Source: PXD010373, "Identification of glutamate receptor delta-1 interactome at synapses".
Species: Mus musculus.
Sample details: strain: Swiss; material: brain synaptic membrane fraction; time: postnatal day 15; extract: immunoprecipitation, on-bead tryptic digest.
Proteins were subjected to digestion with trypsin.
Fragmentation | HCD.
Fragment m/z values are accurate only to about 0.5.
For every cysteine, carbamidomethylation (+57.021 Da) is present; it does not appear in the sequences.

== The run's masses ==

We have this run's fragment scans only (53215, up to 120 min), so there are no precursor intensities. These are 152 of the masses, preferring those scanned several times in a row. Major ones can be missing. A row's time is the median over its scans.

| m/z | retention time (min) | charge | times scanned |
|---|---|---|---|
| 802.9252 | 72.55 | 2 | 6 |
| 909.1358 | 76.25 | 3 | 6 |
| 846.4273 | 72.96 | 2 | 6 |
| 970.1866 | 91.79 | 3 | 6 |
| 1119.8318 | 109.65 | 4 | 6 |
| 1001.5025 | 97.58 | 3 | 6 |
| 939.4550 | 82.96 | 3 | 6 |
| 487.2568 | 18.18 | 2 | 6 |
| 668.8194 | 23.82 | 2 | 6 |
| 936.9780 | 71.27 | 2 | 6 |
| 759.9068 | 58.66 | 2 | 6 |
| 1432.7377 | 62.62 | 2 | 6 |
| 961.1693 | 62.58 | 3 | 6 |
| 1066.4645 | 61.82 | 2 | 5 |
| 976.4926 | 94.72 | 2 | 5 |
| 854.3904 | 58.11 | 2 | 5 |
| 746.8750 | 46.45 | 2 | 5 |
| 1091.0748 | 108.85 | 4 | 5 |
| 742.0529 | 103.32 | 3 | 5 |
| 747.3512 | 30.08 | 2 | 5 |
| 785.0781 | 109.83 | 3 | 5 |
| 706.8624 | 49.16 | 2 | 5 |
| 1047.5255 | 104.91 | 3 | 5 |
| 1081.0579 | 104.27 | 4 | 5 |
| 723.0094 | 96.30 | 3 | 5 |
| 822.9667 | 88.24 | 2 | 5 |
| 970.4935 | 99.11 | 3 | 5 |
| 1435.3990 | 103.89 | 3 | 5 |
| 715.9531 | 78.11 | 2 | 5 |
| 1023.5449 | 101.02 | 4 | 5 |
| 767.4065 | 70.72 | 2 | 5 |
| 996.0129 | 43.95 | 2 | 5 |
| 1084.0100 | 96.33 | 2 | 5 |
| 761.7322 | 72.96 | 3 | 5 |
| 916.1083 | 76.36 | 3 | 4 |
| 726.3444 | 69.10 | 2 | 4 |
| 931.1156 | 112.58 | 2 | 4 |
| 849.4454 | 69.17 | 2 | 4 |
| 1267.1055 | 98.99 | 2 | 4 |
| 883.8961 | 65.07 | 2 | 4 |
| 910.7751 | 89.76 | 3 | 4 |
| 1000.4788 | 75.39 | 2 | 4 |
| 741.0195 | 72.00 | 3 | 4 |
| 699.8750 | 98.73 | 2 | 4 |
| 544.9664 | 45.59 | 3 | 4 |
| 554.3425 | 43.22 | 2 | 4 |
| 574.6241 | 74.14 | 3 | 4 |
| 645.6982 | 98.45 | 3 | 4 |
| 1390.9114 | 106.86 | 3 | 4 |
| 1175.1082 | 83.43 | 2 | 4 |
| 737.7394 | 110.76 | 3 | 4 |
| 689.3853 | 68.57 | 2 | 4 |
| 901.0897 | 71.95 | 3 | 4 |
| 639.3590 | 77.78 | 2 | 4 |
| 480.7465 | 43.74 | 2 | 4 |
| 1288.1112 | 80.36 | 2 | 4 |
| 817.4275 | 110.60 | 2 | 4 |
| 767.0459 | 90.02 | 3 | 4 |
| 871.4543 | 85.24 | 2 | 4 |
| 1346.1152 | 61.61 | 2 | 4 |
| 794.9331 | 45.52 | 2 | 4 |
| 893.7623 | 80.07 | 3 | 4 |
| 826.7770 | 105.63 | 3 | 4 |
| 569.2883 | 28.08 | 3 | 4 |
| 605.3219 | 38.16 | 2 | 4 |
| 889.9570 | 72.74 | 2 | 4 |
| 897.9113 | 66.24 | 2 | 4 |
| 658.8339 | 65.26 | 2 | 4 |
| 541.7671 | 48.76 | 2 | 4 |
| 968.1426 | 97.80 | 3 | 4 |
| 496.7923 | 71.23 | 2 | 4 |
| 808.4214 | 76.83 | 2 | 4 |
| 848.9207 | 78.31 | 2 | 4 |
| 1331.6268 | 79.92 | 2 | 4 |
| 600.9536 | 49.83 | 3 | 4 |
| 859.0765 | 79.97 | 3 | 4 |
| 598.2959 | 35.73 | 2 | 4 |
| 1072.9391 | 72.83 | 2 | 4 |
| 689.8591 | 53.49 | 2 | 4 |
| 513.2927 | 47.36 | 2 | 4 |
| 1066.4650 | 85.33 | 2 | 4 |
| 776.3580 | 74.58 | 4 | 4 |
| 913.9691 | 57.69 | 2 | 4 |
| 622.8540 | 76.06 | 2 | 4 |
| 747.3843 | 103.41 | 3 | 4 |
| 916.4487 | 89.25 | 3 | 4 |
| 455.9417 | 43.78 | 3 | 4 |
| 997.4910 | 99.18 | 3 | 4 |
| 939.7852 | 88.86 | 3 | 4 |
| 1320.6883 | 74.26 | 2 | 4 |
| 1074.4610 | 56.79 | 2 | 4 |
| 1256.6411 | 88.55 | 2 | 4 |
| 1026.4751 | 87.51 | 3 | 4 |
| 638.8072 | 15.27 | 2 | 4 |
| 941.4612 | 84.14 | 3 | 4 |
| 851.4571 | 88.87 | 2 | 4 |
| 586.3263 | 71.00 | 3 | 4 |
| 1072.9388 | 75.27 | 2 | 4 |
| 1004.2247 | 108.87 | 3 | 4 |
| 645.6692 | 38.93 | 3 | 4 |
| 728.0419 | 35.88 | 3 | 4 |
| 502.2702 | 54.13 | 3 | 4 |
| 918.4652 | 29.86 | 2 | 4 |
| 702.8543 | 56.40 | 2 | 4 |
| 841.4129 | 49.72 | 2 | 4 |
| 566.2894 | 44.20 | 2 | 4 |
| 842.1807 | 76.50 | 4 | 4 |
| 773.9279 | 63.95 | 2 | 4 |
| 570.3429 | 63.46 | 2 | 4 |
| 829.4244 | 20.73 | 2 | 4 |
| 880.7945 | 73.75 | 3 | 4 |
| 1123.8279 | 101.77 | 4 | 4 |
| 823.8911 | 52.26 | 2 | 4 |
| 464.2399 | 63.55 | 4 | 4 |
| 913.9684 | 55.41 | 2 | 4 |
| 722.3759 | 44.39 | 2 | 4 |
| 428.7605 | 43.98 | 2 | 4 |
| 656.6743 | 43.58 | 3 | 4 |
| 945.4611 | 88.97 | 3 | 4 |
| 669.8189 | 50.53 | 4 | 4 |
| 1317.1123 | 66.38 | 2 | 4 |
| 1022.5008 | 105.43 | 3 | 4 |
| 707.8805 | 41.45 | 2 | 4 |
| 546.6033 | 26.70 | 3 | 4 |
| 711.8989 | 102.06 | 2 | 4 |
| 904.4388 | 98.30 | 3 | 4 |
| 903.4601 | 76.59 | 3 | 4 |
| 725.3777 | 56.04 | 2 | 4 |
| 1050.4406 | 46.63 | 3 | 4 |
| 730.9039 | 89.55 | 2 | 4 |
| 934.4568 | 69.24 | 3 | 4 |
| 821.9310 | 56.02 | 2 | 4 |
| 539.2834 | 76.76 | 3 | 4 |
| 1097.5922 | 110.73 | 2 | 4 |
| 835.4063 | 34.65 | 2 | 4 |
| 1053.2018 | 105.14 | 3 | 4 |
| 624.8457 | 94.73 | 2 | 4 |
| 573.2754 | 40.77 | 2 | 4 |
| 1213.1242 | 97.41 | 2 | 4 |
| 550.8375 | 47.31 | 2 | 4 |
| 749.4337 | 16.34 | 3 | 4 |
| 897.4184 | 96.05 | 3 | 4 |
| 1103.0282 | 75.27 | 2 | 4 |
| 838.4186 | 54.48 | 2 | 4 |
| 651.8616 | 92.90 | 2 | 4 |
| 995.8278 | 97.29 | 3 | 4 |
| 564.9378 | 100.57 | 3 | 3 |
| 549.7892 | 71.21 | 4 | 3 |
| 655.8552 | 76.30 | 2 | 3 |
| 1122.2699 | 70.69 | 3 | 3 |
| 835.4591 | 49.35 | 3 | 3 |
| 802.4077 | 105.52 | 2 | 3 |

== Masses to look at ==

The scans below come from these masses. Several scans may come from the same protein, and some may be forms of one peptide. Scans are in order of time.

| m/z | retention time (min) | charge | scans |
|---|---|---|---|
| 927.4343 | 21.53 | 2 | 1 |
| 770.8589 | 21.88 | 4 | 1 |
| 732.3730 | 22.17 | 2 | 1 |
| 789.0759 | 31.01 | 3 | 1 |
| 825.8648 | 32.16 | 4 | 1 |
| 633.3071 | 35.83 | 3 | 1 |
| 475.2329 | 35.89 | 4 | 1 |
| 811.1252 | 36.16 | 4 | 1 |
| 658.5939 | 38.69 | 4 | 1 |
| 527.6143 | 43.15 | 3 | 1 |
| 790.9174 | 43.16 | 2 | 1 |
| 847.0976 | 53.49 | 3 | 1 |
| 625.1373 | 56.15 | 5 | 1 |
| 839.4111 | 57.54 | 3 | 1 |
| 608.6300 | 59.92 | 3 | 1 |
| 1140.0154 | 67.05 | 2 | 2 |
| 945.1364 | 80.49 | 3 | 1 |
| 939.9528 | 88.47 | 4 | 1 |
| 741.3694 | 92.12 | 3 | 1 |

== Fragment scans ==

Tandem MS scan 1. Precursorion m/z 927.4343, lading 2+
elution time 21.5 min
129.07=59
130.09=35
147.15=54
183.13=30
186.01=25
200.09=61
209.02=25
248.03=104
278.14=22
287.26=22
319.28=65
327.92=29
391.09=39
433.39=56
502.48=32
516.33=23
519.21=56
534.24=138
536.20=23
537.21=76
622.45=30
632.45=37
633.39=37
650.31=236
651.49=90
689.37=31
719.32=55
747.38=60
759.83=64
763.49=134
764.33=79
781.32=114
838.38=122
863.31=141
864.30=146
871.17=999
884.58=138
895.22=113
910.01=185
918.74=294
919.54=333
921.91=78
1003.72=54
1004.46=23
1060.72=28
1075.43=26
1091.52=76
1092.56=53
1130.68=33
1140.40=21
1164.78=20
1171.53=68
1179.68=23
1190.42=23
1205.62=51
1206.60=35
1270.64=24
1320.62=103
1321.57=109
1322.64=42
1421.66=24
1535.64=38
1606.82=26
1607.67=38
Peaks accounted for: 147.15 [y1 +K] | 248.03 [y2 +T] | 319.28 [y3 +A] | 433.39 [y4 +N] | 534.24 [y5 +T] | 763.49 [y7 +ND] | 200.09 [b2 +AQ] | 863.31 [b7] | 1091.52 [b9 +LD] | 1205.62 [b10 +N] | 1320.62 [b11 +D] | 1535.64 [b13 +TN] | 1606.82 [b14 +A] | 129.07 [y1-H2O] | 516.33 [y5-H2O] | 1130.68 [y10-NH3] | 183.13 [b2-NH3] | 689.37 [b6-H2O] | 918.74 [parent-H2O^2] | 764.33 [y7 isotope] | 1092.56 [b9 isotope] | 1206.60 [b10 isotope]
Shortlist:
1. AQQSYERLDNDTNATK - confident
From: Formin-binding protein 1-like (Fnbp1l, Q8K012)

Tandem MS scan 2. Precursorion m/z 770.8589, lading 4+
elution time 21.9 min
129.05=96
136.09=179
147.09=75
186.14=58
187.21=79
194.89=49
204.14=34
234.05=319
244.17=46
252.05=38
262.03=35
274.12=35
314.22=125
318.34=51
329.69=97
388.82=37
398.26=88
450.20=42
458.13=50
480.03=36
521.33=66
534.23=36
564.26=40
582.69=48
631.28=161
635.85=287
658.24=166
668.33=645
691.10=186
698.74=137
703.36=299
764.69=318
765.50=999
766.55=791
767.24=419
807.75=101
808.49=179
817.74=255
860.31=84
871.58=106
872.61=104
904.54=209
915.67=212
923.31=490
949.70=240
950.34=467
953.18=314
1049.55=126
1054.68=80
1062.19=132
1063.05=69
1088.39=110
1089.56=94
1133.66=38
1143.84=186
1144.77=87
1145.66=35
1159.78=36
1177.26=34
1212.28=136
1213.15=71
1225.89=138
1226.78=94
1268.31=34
Peaks accounted for: 147.09 [y1 +K] | 234.05 [y2 +S] | 521.33 [y5 +ASE] | 658.24 [y6 +H] | 329.69 [y6^2] | 398.26 [y7^2 +H] | 764.69 [y14^2] | 807.75 [y15^2 +S] | 915.67 [y17^2 +SQ] | 1054.68 [y19^2 +DY] | 703.36 [y19^3] | 1133.66 [y21^2 +SA] | 1177.26 [y22^2 +S] | 1225.89 [y23^2 +P] | 817.74 [y23^3] | 923.31 [y26^3 +PGY] | 186.14 [b2 +KG] | 314.22 [b3 +Q] | 631.28 [b6 +PGY] | 1088.39 [b11] | 1062.19 [b21^2] | 1143.84 [b22^2 +Y] | 1212.28 [b23^2 +H] | 129.05 [y1-H2O] | 136.09 [imm. Y] | 1089.56 [b11 isotope]
Shortlist:
1. KGQPGYPSSADYSQSSRAPSAYHHASESK - confident
From: Protein bassoon (Bsn, O88737)

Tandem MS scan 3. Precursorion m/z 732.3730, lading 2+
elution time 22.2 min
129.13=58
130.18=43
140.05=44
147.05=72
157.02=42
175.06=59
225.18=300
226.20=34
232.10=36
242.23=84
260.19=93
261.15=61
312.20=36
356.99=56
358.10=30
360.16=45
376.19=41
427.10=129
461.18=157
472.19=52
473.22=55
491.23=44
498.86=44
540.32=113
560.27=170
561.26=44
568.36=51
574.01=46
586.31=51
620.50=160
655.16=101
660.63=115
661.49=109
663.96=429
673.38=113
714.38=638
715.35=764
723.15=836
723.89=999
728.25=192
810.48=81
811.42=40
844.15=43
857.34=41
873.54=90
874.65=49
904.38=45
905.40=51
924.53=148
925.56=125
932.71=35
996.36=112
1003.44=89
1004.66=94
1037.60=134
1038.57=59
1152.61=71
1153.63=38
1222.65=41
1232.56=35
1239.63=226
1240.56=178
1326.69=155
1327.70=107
Peaks accounted for: 175.06 [y1 +R] | 232.10 [y2 +G] | 360.16 [y3 +Q] | 461.18 [y4 +T] | 560.27 [y5 +V] | 673.38 [y6 +L] | 810.48 [y7 +H] | 924.53 [y8 +N] | 1037.60 [y9 +I] | 1152.61 [y10 +D] | 1239.63 [y11 +S] | 620.50 [y11^2] | 1326.69 [y12 +S] | 663.96 [y12^2] | 225.18 [b2 +HS] | 312.20 [b3 +S] | 427.10 [b4 +D] | 540.32 [b5 +I] | 904.38 [b8 +NHL] | 1003.44 [b9 +V] | 1232.56 [b11 +TQ] | 157.02 [y1-H2O] | 1222.65 [y11-NH3] | 723.15 [parent-H2O^2] | 561.26 [y5 isotope] | 811.42 [y7 isotope] | 1038.57 [y9 isotope] | 1153.63 [y10 isotope] | 1240.56 [y11 isotope] | 1327.70 [y12 isotope]
Shortlist:
1. HSSDINHLVTQGR - confident
From: Formin-binding protein 1-like (Fnbp1l, Q8K012)

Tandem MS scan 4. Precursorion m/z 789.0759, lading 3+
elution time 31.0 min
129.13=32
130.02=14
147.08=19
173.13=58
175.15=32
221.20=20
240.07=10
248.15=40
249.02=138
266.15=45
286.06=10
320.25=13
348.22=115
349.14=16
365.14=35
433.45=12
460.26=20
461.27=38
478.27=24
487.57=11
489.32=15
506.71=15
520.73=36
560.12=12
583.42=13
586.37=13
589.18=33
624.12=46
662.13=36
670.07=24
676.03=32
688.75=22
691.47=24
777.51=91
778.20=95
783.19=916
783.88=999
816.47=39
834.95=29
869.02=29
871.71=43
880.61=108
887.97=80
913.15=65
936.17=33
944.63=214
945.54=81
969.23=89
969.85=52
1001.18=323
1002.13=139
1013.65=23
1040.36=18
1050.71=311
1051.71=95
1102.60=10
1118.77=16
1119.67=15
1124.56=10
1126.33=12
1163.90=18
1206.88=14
Peaks accounted for: 175.15 [y1 +R] | 880.61 [y14^2] | 944.63 [y15^2 +Q] | 1001.18 [y16^2 +L] | 1050.71 [y17^2 +V] | 266.15 [b2 +QH] | 365.14 [b3 +V] | 478.27 [b4 +L] | 248.15 [b2-H2O] | 249.02 [b2-NH3] | 348.22 [b3-NH3] | 460.26 [b4-H2O] | 461.27 [b4-NH3] | 783.19 [parent-H2O^3] | 783.88 [parent-NH3^3]
Shortlist:
1. QHVLQQQQEERQAQFALQR - confident
From: Protein bassoon (Bsn, O88737)

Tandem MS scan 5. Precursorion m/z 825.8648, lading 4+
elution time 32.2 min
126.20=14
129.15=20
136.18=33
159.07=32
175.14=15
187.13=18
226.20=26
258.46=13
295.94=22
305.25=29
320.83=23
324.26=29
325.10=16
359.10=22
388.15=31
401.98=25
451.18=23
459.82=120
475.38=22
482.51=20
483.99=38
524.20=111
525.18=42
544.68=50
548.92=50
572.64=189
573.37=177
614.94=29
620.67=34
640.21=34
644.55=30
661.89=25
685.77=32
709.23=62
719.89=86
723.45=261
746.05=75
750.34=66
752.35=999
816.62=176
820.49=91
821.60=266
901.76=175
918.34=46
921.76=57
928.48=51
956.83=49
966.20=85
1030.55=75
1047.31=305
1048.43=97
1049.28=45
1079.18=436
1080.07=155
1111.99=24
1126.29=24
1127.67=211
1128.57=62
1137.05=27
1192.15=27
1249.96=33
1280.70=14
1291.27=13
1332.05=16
Peaks accounted for: 305.25 [y3 +SAK] | 548.92 [y11^2] | 723.45 [y14^2 +PHD] | 816.62 [y15^2 +W] | 901.76 [y17^2 +GL] | 966.20 [y18^2 +E] | 1030.55 [y19^2 +E] | 1079.18 [y20^2 +P] | 719.89 [y20^3] | 1127.67 [y21^2 +P] | 752.35 [y21^3] | 1192.15 [y22^2 +E] | 640.21 [b5] | 320.83 [b5^2] | 918.34 [b7 +YD] | 459.82 [b7^2] | 1047.31 [b8 +E] | 524.20 [b8^2] | 572.64 [b9^2 +P] | 685.77 [b11^2 +PE] | 750.34 [b12^2 +E] | 928.48 [b15^2 +GLW] | 129.15 [y1-H2O] | 821.60 [parent-H2O^4] | 136.18 [imm. Y] | 159.07 [imm. W] | 1048.43 [b8 isotope]
Shortlist:
1. HSYHDYDEPPEEGLWPHDEGGPGRHTSAK - confident
From: Protein bassoon (Bsn, O88737)

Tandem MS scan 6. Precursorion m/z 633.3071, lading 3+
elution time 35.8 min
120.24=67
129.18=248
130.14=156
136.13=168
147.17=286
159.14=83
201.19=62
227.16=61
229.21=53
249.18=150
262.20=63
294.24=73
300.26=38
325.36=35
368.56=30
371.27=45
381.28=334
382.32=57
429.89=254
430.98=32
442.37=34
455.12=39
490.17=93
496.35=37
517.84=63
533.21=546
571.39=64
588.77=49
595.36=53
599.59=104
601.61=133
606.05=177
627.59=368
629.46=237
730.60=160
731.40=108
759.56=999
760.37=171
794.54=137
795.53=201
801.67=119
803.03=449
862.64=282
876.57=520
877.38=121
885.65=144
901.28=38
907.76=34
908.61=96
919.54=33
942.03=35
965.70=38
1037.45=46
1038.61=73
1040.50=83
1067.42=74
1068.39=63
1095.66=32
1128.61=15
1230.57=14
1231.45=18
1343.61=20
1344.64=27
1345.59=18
Peaks accounted for: 147.17 [y1 +K] | 381.28 [y3 +SF] | 496.35 [y4 +D] | 595.36 [y5 +V] | 1040.50 [y9] | 490.17 [y12^3 +RRD] | 533.21 [y13^3 +E] | 571.39 [y14^3 +D] | 429.89 [b7^2] | 759.56 [b13^2] | 803.03 [b14^2 +S] | 876.57 [b15^2 +F] | 129.18 [y1-H2O] | 159.14 [a2] | 627.59 [parent-H2O^3] | 120.24 [imm. F] | 382.32 [y3 isotope]
Shortlist:
1. SVDERRDSQMVVDSFK - fairly confident
From: Formin-binding protein 1-like (Fnbp1l, Q8K012)

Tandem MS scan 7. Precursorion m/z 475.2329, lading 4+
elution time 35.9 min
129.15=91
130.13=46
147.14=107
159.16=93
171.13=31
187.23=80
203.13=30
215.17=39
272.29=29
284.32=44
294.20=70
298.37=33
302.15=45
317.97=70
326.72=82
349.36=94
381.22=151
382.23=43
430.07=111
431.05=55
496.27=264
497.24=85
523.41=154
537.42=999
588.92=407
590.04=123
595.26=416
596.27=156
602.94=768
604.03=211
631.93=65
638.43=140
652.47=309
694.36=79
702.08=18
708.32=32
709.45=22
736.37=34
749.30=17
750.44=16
Same neutral mass as scan 6, at another charge and at about the same time. Recurring here: that scan's b7^2, y1, y3, y4 and y5.
Peaks accounted for: 147.14 [y1 +K] | 294.20 [y2 +F] | 381.22 [y3 +S] | 496.27 [y4 +D] | 595.26 [y5 +V] | 298.37 [y5^2] | 694.36 [y6 +V] | 187.23 [b2 +SV] | 302.15 [b3 +D] | 430.07 [b7^2] | 537.42 [b9^2 +SQ] | 602.94 [b10^2 +M] | 652.47 [b11^2 +V] | 129.15 [y1-H2O] | 159.16 [a2] | 382.23 [y3 isotope] | 497.24 [y4 isotope] | 596.27 [y5 isotope]
Shortlist:
1. SVDERRDSQMVVDSFK - confident
From: Formin-binding protein 1-like (Fnbp1l, Q8K012)

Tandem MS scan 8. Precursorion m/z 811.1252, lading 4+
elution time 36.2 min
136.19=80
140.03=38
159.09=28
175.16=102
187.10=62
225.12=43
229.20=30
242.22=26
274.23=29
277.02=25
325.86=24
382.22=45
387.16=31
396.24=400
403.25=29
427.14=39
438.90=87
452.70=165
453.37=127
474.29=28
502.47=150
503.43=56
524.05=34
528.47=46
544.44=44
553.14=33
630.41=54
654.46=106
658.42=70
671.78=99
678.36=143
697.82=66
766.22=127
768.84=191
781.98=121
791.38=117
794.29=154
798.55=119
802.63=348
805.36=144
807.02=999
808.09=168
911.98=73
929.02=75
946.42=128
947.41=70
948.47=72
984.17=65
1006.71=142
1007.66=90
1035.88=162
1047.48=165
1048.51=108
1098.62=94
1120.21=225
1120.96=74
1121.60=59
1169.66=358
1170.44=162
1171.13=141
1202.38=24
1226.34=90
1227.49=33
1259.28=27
Compared with scan 3, this peptide measures about 1777.74 Da heavier. Recurring here: scan 3's b2, b4 and y1.
Peaks accounted for: 175.16 [y1 +R] | 274.23 [y2 +V] | 403.25 [y3 +E] | 946.42 [y8] | 1047.48 [y9 +T] | 1120.21 [y20^2] | 1169.66 [y21^2 +V] | 1226.34 [y22^2 +L] | 1006.71 [y27^3] | 1035.88 [y28^3 +S] | 225.12 [b2 +HS] | 427.14 [b4 +SD] | 654.46 [b6 +IN] | 791.38 [b7 +H] | 396.24 [b7^2] | 452.70 [b8^2 +L] | 502.47 [b9^2 +V] | 766.22 [b21^3] | 781.98 [y14-H2O^2] | 807.02 [parent-H2O^4] | 136.19 [imm. Y] | 947.41 [y8 isotope] | 1048.51 [y9 isotope]
Shortlist:
1. HSSDINHLVTQGRESPEGSYTDDANQEVR - confident
From: Formin-binding protein 1-like (Fnbp1l, Q8K012)

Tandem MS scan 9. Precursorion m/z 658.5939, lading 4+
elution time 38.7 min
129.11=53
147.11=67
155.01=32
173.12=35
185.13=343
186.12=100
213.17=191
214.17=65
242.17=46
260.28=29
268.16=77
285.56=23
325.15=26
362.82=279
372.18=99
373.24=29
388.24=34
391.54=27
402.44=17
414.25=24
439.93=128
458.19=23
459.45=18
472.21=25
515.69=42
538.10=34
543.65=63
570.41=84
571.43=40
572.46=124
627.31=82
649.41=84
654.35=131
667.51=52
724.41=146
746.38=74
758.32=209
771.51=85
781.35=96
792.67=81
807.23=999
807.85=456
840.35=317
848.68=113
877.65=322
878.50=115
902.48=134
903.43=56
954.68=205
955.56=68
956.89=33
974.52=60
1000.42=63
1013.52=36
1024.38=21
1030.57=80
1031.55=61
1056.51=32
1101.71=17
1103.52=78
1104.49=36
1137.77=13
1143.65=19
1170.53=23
Peaks accounted for: 147.11 [y1 +K] | 372.18 [y4 +PGA] | 570.41 [y6 +PT] | 627.31 [y7 +G] | 724.41 [y8 +P] | 362.82 [y8^2] | 781.35 [y9 +G] | 878.50 [y10 +P] | 439.93 [y10^2] | 792.67 [y18^2] | 758.32 [y25^3] | 807.23 [y26^3 +F] | 840.35 [y27^3 +V] | 213.17 [b2 +IV] | 877.65 [b18^2] | 954.68 [b20^2 +PG] | 129.11 [y1-H2O] | 1030.57 [b10-H2O] | 185.13 [a2] | 654.35 [parent-H2O^4] | 373.24 [y4 isotope] | 571.43 [y6 isotope]
Shortlist:
1. IVFSDASKEAGPRPPGSGPGPGPTPGAK - confident
From: Protein bassoon (Bsn, O88737)

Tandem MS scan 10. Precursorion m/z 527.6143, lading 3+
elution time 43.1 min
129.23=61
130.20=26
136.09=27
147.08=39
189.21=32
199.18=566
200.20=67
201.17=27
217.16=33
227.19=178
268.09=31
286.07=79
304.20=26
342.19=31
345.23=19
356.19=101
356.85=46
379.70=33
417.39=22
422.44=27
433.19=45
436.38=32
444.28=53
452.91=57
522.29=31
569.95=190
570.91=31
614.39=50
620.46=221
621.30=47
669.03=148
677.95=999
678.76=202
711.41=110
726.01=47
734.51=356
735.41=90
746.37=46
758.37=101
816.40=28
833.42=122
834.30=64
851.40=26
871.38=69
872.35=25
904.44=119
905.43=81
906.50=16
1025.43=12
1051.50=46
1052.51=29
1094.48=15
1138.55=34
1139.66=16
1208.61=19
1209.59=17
Peaks accounted for: 147.08 [y1 +K] | 746.37 [y6] | 833.42 [y7 +S] | 417.39 [y7^2] | 904.44 [y8 +A] | 1138.55 [y10 +SF] | 569.95 [y10^2] | 620.46 [y11^2 +T] | 677.95 [y12^2 +D] | 734.51 [y13^2 +L] | 227.19 [b2 +LL] | 342.19 [b3 +D] | 356.19 [y3-H2O] | 816.40 [y7-NH3] | 669.03 [y12-H2O^2] | 199.18 [a2] | 834.30 [y7 isotope] | 905.43 [y8 isotope] | 1139.66 [y10 isotope]
Shortlist:
1. LLDTSFASSERLNK - confident
From: Protein bassoon (Bsn, O88737)

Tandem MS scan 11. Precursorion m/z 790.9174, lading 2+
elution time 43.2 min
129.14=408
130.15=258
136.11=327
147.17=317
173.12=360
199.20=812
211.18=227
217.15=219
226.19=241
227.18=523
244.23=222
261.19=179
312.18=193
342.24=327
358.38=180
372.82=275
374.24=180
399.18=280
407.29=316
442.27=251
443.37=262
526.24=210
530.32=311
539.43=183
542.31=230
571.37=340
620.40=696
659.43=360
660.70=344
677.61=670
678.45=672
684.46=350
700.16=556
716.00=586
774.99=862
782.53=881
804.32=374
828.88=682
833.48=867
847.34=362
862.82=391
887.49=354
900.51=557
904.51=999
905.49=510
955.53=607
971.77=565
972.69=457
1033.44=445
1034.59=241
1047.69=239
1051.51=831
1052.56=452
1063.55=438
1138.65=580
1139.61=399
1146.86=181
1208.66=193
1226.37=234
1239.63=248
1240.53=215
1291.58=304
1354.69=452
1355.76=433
The same neutral mass as scan 10, in a different charge state and at about the same time. The peaks in common include scan 10's b2, b3, y1, y7, y8, y10 and y11^2.
Peaks accounted for: 147.17 [y1 +K] | 261.19 [y2 +N] | 374.24 [y3 +L] | 659.43 [y5 +ER] | 833.48 [y7 +SS] | 904.51 [y8 +A] | 526.24 [y9^2 +F] | 1138.65 [y10 +S] | 1239.63 [y11 +T] | 620.40 [y11^2] | 1354.69 [y12 +D] | 227.18 [b2 +LL] | 342.24 [b3 +D] | 443.37 [b4 +T] | 129.14 [y1-H2O] | 244.23 [y2-NH3] | 199.20 [a2] | 530.32 [y4 or b5] | 1051.51 [y9 or b10] | 905.49 [y8 isotope] | 1139.61 [y10 isotope] | 1240.53 [y11 isotope] | 1355.76 [y12 isotope]
Shortlist:
1. LLDTSFASSERLNK - confident
From: Protein bassoon (Bsn, O88737)

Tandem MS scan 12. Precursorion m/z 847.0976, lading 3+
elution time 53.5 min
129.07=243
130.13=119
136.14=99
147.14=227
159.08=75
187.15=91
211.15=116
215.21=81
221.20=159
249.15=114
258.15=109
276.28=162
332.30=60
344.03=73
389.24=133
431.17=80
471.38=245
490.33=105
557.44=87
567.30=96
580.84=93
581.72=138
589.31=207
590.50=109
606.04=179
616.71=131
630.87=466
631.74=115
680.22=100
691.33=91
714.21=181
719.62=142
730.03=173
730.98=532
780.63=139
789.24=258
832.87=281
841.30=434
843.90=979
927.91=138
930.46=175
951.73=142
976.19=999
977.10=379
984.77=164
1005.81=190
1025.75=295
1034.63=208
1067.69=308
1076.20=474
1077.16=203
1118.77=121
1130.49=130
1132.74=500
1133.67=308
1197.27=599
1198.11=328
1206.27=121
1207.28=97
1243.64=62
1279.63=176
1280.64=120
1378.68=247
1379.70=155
Peaks accounted for: 147.14 [y1 +K] | 276.28 [y2 +E] | 389.24 [y3 +L] | 490.33 [y4 +T] | 589.31 [y5 +V] | 1279.63 [y11] | 1378.68 [y12 +V] | 471.38 [b8^2] | 630.87 [b11^2 +GYV] | 730.03 [b13^2 +PT] | 780.63 [b14^2 +T] | 976.19 [b17^2 +YID] | 1025.75 [b18^2 +V] | 1076.20 [b19^2 +T] | 1132.74 [b20^2 +L] | 1197.27 [b21^2 +E] | 129.07 [y1-H2O] | 258.15 [y2-H2O] | 211.15 [b2-NH3] | 1243.64 [b11-NH3] | 841.30 [parent-H2O^3] | 136.14 [imm. Y] | 1280.64 [y11 isotope] | 1379.70 [y12 isotope]
Shortlist:
1. ARRQNGEEGYVPTTYIDVTLEK - fairly confident
From: Formin-binding protein 1-like (Fnbp1l, Q8K012)

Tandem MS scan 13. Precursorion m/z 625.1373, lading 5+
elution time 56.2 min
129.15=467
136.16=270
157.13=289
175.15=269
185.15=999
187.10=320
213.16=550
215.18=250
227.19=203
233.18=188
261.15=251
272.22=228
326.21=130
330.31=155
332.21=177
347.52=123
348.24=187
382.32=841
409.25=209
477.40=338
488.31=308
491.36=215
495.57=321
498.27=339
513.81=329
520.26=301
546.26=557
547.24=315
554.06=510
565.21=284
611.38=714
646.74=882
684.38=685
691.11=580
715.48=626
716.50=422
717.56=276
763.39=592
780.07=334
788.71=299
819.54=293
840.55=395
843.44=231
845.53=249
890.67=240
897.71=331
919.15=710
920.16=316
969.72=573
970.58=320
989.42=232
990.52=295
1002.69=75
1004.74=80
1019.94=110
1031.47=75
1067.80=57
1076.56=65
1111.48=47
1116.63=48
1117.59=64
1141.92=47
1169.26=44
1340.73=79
Peaks accounted for: 175.15 [y1 +R] | 409.25 [y3 +PH] | 763.39 [y7] | 382.32 [y7^2] | 989.42 [y9 +PE] | 897.71 [y18^2] | 1076.56 [y22^2] | 1141.92 [y23^2 +M] | 272.22 [b2 +RD] | 498.27 [b4 +IL] | 611.38 [b5 +I] | 840.55 [b7 +TQ] | 565.21 [b10^2 +MGT] | 646.74 [b19^3] | 1111.48 [b10-H2O] | 129.15 [a1]
Shortlist:
1. RDILITQMGTAQGVGLKPGPVPEPGAEPHR - fairly confident
From: Protein bassoon (Bsn, O88737)

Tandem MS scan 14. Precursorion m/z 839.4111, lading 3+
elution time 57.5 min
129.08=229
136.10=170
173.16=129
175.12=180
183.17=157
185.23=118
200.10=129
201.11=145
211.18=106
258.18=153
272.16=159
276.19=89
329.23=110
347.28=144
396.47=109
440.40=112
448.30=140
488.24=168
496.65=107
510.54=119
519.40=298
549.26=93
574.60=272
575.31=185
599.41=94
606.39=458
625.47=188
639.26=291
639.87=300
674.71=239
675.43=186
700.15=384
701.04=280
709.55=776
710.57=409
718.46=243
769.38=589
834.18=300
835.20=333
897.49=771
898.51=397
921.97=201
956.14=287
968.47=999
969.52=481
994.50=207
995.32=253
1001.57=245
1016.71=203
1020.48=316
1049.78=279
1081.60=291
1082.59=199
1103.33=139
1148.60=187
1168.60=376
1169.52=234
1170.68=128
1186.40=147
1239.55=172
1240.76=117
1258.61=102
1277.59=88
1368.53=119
Peaks accounted for: 175.12 [y1 +R] | 347.28 [y3 +TA] | 448.30 [y4 +T] | 519.40 [y5 +A] | 606.39 [y6 +S] | 769.38 [y7 +Y] | 897.49 [y8 +Q] | 968.47 [y9 +A] | 1081.60 [y10 +L] | 1168.60 [y11 +S] | 1239.55 [y12 +A] | 1020.48 [b10] | 1277.59 [b12 +QE] | 639.26 [b12^2] | 674.71 [b13^2 +A] | 718.46 [b14^2 +S] | 956.14 [b18^2] | 329.23 [y3-H2O] | 709.55 [b14-H2O^2] | 1148.60 [b11 or y22^2] | 136.10 [imm. Y] | 898.51 [y8 isotope] | 969.52 [y9 isotope] | 1082.59 [y10 isotope] | 1169.52 [y11 isotope]
Shortlist:
1. YGPRGDAVGFQEASLAQYSATTAR - confident
From: Protein bassoon (Bsn, O88737)

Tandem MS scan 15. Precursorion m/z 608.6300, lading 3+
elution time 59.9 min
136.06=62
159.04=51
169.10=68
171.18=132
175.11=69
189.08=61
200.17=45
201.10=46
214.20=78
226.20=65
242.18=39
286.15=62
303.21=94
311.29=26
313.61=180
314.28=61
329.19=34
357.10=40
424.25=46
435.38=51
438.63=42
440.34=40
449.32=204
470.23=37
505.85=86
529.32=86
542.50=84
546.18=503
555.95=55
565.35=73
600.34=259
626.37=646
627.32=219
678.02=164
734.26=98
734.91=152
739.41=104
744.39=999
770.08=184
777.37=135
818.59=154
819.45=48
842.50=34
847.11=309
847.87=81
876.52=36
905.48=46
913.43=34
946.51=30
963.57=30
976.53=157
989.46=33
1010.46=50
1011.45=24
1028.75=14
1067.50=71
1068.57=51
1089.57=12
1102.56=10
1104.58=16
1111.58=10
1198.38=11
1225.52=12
Peaks accounted for: 175.11 [y1 +R] | 303.21 [y2 +Q] | 529.32 [y4 +PE] | 626.37 [y5 +P] | 313.61 [y5^2] | 739.41 [y6 +L] | 876.52 [y7 +H] | 963.57 [y8 +S] | 555.95 [y9^2 +F] | 1225.52 [y10 +D] | 678.02 [y11^2 +E] | 734.26 [y12^2 +L] | 770.08 [y13^2 +A] | 818.59 [y14^2 +P] | 546.18 [y14^3] | 847.11 [y15^2 +G] | 189.08 [b2 +MG] | 357.10 [b4 +PA] | 470.23 [b5 +L] | 946.51 [y8-NH3] | 171.18 [b2-H2O] | 1067.50 [b10-H2O] | 329.19 [a4] | 627.32 [y5 isotope] | 1068.57 [b10-H2O isotope]
Shortlist:
1. MGPALEDFSHLPPEQR - confident
From: Formin-binding protein 1-like (Fnbp1l, Q8K012)

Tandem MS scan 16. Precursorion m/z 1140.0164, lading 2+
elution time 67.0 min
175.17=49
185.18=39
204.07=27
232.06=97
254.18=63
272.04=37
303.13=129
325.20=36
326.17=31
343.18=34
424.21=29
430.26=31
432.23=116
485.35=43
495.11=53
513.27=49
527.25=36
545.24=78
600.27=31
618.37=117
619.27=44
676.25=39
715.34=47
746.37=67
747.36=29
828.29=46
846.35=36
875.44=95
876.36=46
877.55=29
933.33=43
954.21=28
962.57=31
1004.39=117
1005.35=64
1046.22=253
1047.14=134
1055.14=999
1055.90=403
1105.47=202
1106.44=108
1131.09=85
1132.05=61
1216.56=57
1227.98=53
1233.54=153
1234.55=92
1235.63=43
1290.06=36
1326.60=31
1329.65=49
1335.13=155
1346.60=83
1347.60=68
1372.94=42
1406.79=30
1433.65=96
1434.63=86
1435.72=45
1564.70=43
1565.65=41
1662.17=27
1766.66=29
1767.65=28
Peaks accounted for: 175.17 [y1 +R] | 232.06 [y2 +G] | 303.13 [y3 +A] | 432.23 [y4 +E] | 618.37 [y5 +W] | 746.37 [y6 +Q] | 875.44 [y7 +E] | 1004.39 [y8 +E] | 1105.47 [y9 +T] | 1233.54 [y10 +Q] | 1346.60 [y11 +L] | 1433.65 [y12 +S] | 1564.70 [y13 +M] | 1766.66 [y15 +SD] | 1055.14 [y19^2] | 513.27 [b6] | 715.34 [b8 +SD] | 846.35 [b9 +M] | 933.33 [b10 +S] | 1216.56 [y10-NH3] | 1329.65 [y11-NH3] | 424.21 [b5-H2O] | 495.11 [b6-H2O] | 828.29 [b9-H2O] | 485.35 [a6] | 1131.09 [parent-H2O^2] | 619.27 [y5 isotope] | 747.36 [y6 isotope] | 876.36 [y7 isotope] | 1005.35 [y8 isotope] | 1106.44 [y9 isotope] | 1234.55 [y10 isotope] | 1347.60 [y11 isotope] | 1434.63 [y12 isotope] | 1565.65 [y13 isotope] | 1767.65 [y15 isotope]
Shortlist:
1. GLPSSASDMSLQTEEQWEAGR - confident
From: Protein bassoon (Bsn, O88737)

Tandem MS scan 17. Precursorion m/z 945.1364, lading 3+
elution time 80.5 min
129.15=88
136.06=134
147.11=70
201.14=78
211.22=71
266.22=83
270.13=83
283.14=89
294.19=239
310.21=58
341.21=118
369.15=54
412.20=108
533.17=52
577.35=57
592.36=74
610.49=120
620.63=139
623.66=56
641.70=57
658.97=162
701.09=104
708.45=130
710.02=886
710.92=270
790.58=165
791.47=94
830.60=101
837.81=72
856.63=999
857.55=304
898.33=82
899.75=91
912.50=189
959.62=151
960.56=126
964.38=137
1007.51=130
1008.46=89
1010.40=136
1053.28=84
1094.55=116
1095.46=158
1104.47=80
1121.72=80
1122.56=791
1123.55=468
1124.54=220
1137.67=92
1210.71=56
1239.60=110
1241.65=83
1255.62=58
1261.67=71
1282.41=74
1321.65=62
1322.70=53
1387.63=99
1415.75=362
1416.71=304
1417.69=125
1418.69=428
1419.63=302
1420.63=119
Peaks accounted for: 147.11 [y1 +K] | 592.36 [y5] | 1007.51 [y9] | 1321.65 [y12 +GQE] | 1418.69 [y13 +P] | 710.02 [y13^2] | 856.63 [y16^2 +PPV] | 201.14 [b2 +EA] | 369.15 [b4 +AP] | 959.62 [b9] | 1122.56 [b10 +Y] | 610.49 [b11^2 +P] | 658.97 [b12^2 +P] | 1415.75 [b13 +V] | 708.45 [b13^2] | 1121.72 [b21^2] | 129.15 [y1-H2O] | 701.09 [y13-H2O^2] | 1104.47 [b10-H2O] | 341.21 [a4] | 1094.55 [a10] | 136.06 [imm. Y] | 1008.46 [y9 isotope] | 1123.55 [b10 isotope] | 1322.70 [y12 isotope] | 1416.71 [b13 isotope] | 1419.63 [y13 isotope]
Shortlist:
1. EAAPSRFSLYPPVPGQESSLQWAGMK - fairly confident
From: Small ribosomal subunit protein uS11m (Mrps11, Q9DCA2)

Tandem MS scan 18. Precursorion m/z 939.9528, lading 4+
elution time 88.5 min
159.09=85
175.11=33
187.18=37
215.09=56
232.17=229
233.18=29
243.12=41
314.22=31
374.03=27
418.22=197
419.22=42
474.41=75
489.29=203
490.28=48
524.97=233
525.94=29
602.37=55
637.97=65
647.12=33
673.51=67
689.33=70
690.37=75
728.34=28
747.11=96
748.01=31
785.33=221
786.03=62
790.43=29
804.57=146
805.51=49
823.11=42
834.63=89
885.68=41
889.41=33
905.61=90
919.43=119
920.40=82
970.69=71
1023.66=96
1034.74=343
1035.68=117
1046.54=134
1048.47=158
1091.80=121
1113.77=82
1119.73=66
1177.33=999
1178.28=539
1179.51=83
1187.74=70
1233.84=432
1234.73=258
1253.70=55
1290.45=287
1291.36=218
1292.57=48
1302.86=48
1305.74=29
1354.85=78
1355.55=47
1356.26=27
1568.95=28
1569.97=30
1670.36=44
Peaks accounted for: 175.11 [y1 +R] | 232.17 [y2 +G] | 418.22 [y3 +W] | 489.29 [y4 +A] | 602.37 [y5 +L] | 689.33 [y6 +S] | 919.43 [y8 +DD] | 1048.47 [y9 +E] | 834.63 [b7] | 474.41 [b8^2 +I] | 637.97 [b11^2 +TPE] | 673.51 [b12^2 +A] | 905.61 [b16^2] | 1034.74 [b18^2 +EE] | 1119.73 [b20^2 +LG] | 785.33 [b21^3 +D] | 1233.84 [b22^2 +I] | 1113.77 [b30^3] | 215.09 [y2-NH3] | 1568.95 [b28-H2O^2] | 524.97 [b9^2 or y9^2] | 747.11 [b13^2 or b20^3] | 804.57 [y7 or b14^2] | 1177.33 [b21^2 or y10] | 1290.45 [y11 or b23^2] | 159.09 [imm. W] | 419.22 [y3 isotope] | 490.28 [y4 isotope] | 920.40 [y8 isotope]
Shortlist:
1. RRPHSLSITPEAFDSDEELGDILEEDDSLAWGR picked at isotope +1 - confident
From: Protein bassoon (Bsn, O88737)

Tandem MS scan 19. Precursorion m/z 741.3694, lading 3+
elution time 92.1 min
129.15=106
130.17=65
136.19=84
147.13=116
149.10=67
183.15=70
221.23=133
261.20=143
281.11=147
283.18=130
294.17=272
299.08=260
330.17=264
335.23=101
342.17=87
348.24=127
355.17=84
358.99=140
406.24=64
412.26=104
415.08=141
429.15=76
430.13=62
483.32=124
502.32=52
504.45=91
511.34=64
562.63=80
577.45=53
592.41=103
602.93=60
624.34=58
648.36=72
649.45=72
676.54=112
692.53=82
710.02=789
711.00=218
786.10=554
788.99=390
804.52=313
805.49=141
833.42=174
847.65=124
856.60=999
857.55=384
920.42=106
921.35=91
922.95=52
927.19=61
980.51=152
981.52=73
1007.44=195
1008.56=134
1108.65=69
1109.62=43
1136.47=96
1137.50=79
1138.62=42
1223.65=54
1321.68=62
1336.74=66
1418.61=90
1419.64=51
Relative to scan 17, this peptide measures about 611.30 Da lighter. Shared peaks include that scan's y1, y5, y9, y12, y13, y13^2 and y16^2. Moved by the same mass: scan 17's b9 to 348.24 (b3 here), b10 to 511.34 (b4 here), b13 to 804.52 (b7 here).
Peaks accounted for: 147.13 [y1 +K] | 335.23 [y3 +GM] | 406.24 [y4 +A] | 592.41 [y5 +W] | 833.42 [y7 +LQ] | 920.42 [y8 +S] | 1007.44 [y9 +S] | 504.45 [y9^2] | 1136.47 [y10 +E] | 1321.68 [y12 +GQ] | 1418.61 [y13 +P] | 710.02 [y13^2] | 856.60 [y16^2 +PPV] | 348.24 [b3 +FSL] | 511.34 [b4 +Y] | 804.52 [b7 +PPV] | 129.15 [y1-H2O] | 261.20 [y2-NH3] | 847.65 [y16-H2O^2] | 330.17 [b3-H2O] | 483.32 [a4] | 136.19 [imm. Y] | 805.49 [b7 isotope] | 1008.56 [y9 isotope] | 1137.50 [y10 isotope] | 1419.64 [y13 isotope]
Shortlist:
1. FSLYPPVPGQESSLQWAGMK - confident
From: Small ribosomal subunit protein uS11m (Mrps11, Q9DCA2)

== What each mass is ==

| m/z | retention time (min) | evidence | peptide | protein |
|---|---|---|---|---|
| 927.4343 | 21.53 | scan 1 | AQQSYERLDNDTNATK | Fnbp1l |
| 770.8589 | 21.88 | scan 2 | KGQPGYPSSADYSQSSRAPSAYHHASESK | Bsn |
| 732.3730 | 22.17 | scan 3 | HSSDINHLVTQGR | Fnbp1l |
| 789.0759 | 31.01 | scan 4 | QHVLQQQQEERQAQFALQR | Bsn |
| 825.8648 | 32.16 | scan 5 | HSYHDYDEPPEEGLWPHDEGGPGRHTSAK | Bsn |
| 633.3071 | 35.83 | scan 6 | SVDERRDSQMVVDSFK | Fnbp1l |
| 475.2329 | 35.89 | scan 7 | SVDERRDSQMVVDSFK | Fnbp1l |
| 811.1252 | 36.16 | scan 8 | HSSDINHLVTQGRESPEGSYTDDANQEVR | Fnbp1l |
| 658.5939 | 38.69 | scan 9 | IVFSDASKEAGPRPPGSGPGPGPTPGAK | Bsn |
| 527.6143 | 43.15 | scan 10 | LLDTSFASSERLNK | Bsn |
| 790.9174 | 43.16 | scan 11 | LLDTSFASSERLNK | Bsn |
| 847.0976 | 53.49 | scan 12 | ARRQNGEEGYVPTTYIDVTLEK | Fnbp1l |
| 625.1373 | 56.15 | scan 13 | RDILITQMGTAQGVGLKPGPVPEPGAEPHR | Bsn |
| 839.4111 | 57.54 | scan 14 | YGPRGDAVGFQEASLAQYSATTAR | Bsn |
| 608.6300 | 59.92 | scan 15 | MGPALEDFSHLPPEQR | Fnbp1l |
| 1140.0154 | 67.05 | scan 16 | GLPSSASDMSLQTEEQWEAGR | Bsn |
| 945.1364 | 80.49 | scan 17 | EAAPSRFSLYPPVPGQESSLQWAGMK | Mrps11 |
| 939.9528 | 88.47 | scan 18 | RRPHSLSITPEAFDSDEELGDILEEDDSLAWGR picked at isotope +1 | Bsn |
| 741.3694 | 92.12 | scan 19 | FSLYPPVPGQESSLQWAGMK | Mrps11 |

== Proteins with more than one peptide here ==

- Scans 1, 3, 6, 7, 8, 12 and 15: 6 peptides of Formin-binding protein 1-like (Fnbp1l, Q8K012). These scans cover residues 150-165, 257-272, 388-403, 487-515 and 579-600 of its 605 residues.
- Scans 2, 4, 5, 9, 10, 11, 13, 14, 16 and 18: 9 peptides of Protein bassoon (Bsn, O88737). These scans cover residues 384-411, 775-807, 1819-1848, 2078-2101, 2432-2450, 2538-2558, 2815-2828, 3623-3651 and 3703-3731 of its 3942 residues.
- Scans 17 and 19: 2 peptides of Small ribosomal subunit protein uS11m (Mrps11, Q9DCA2). These scans cover residues 51-76 of its 191 residues.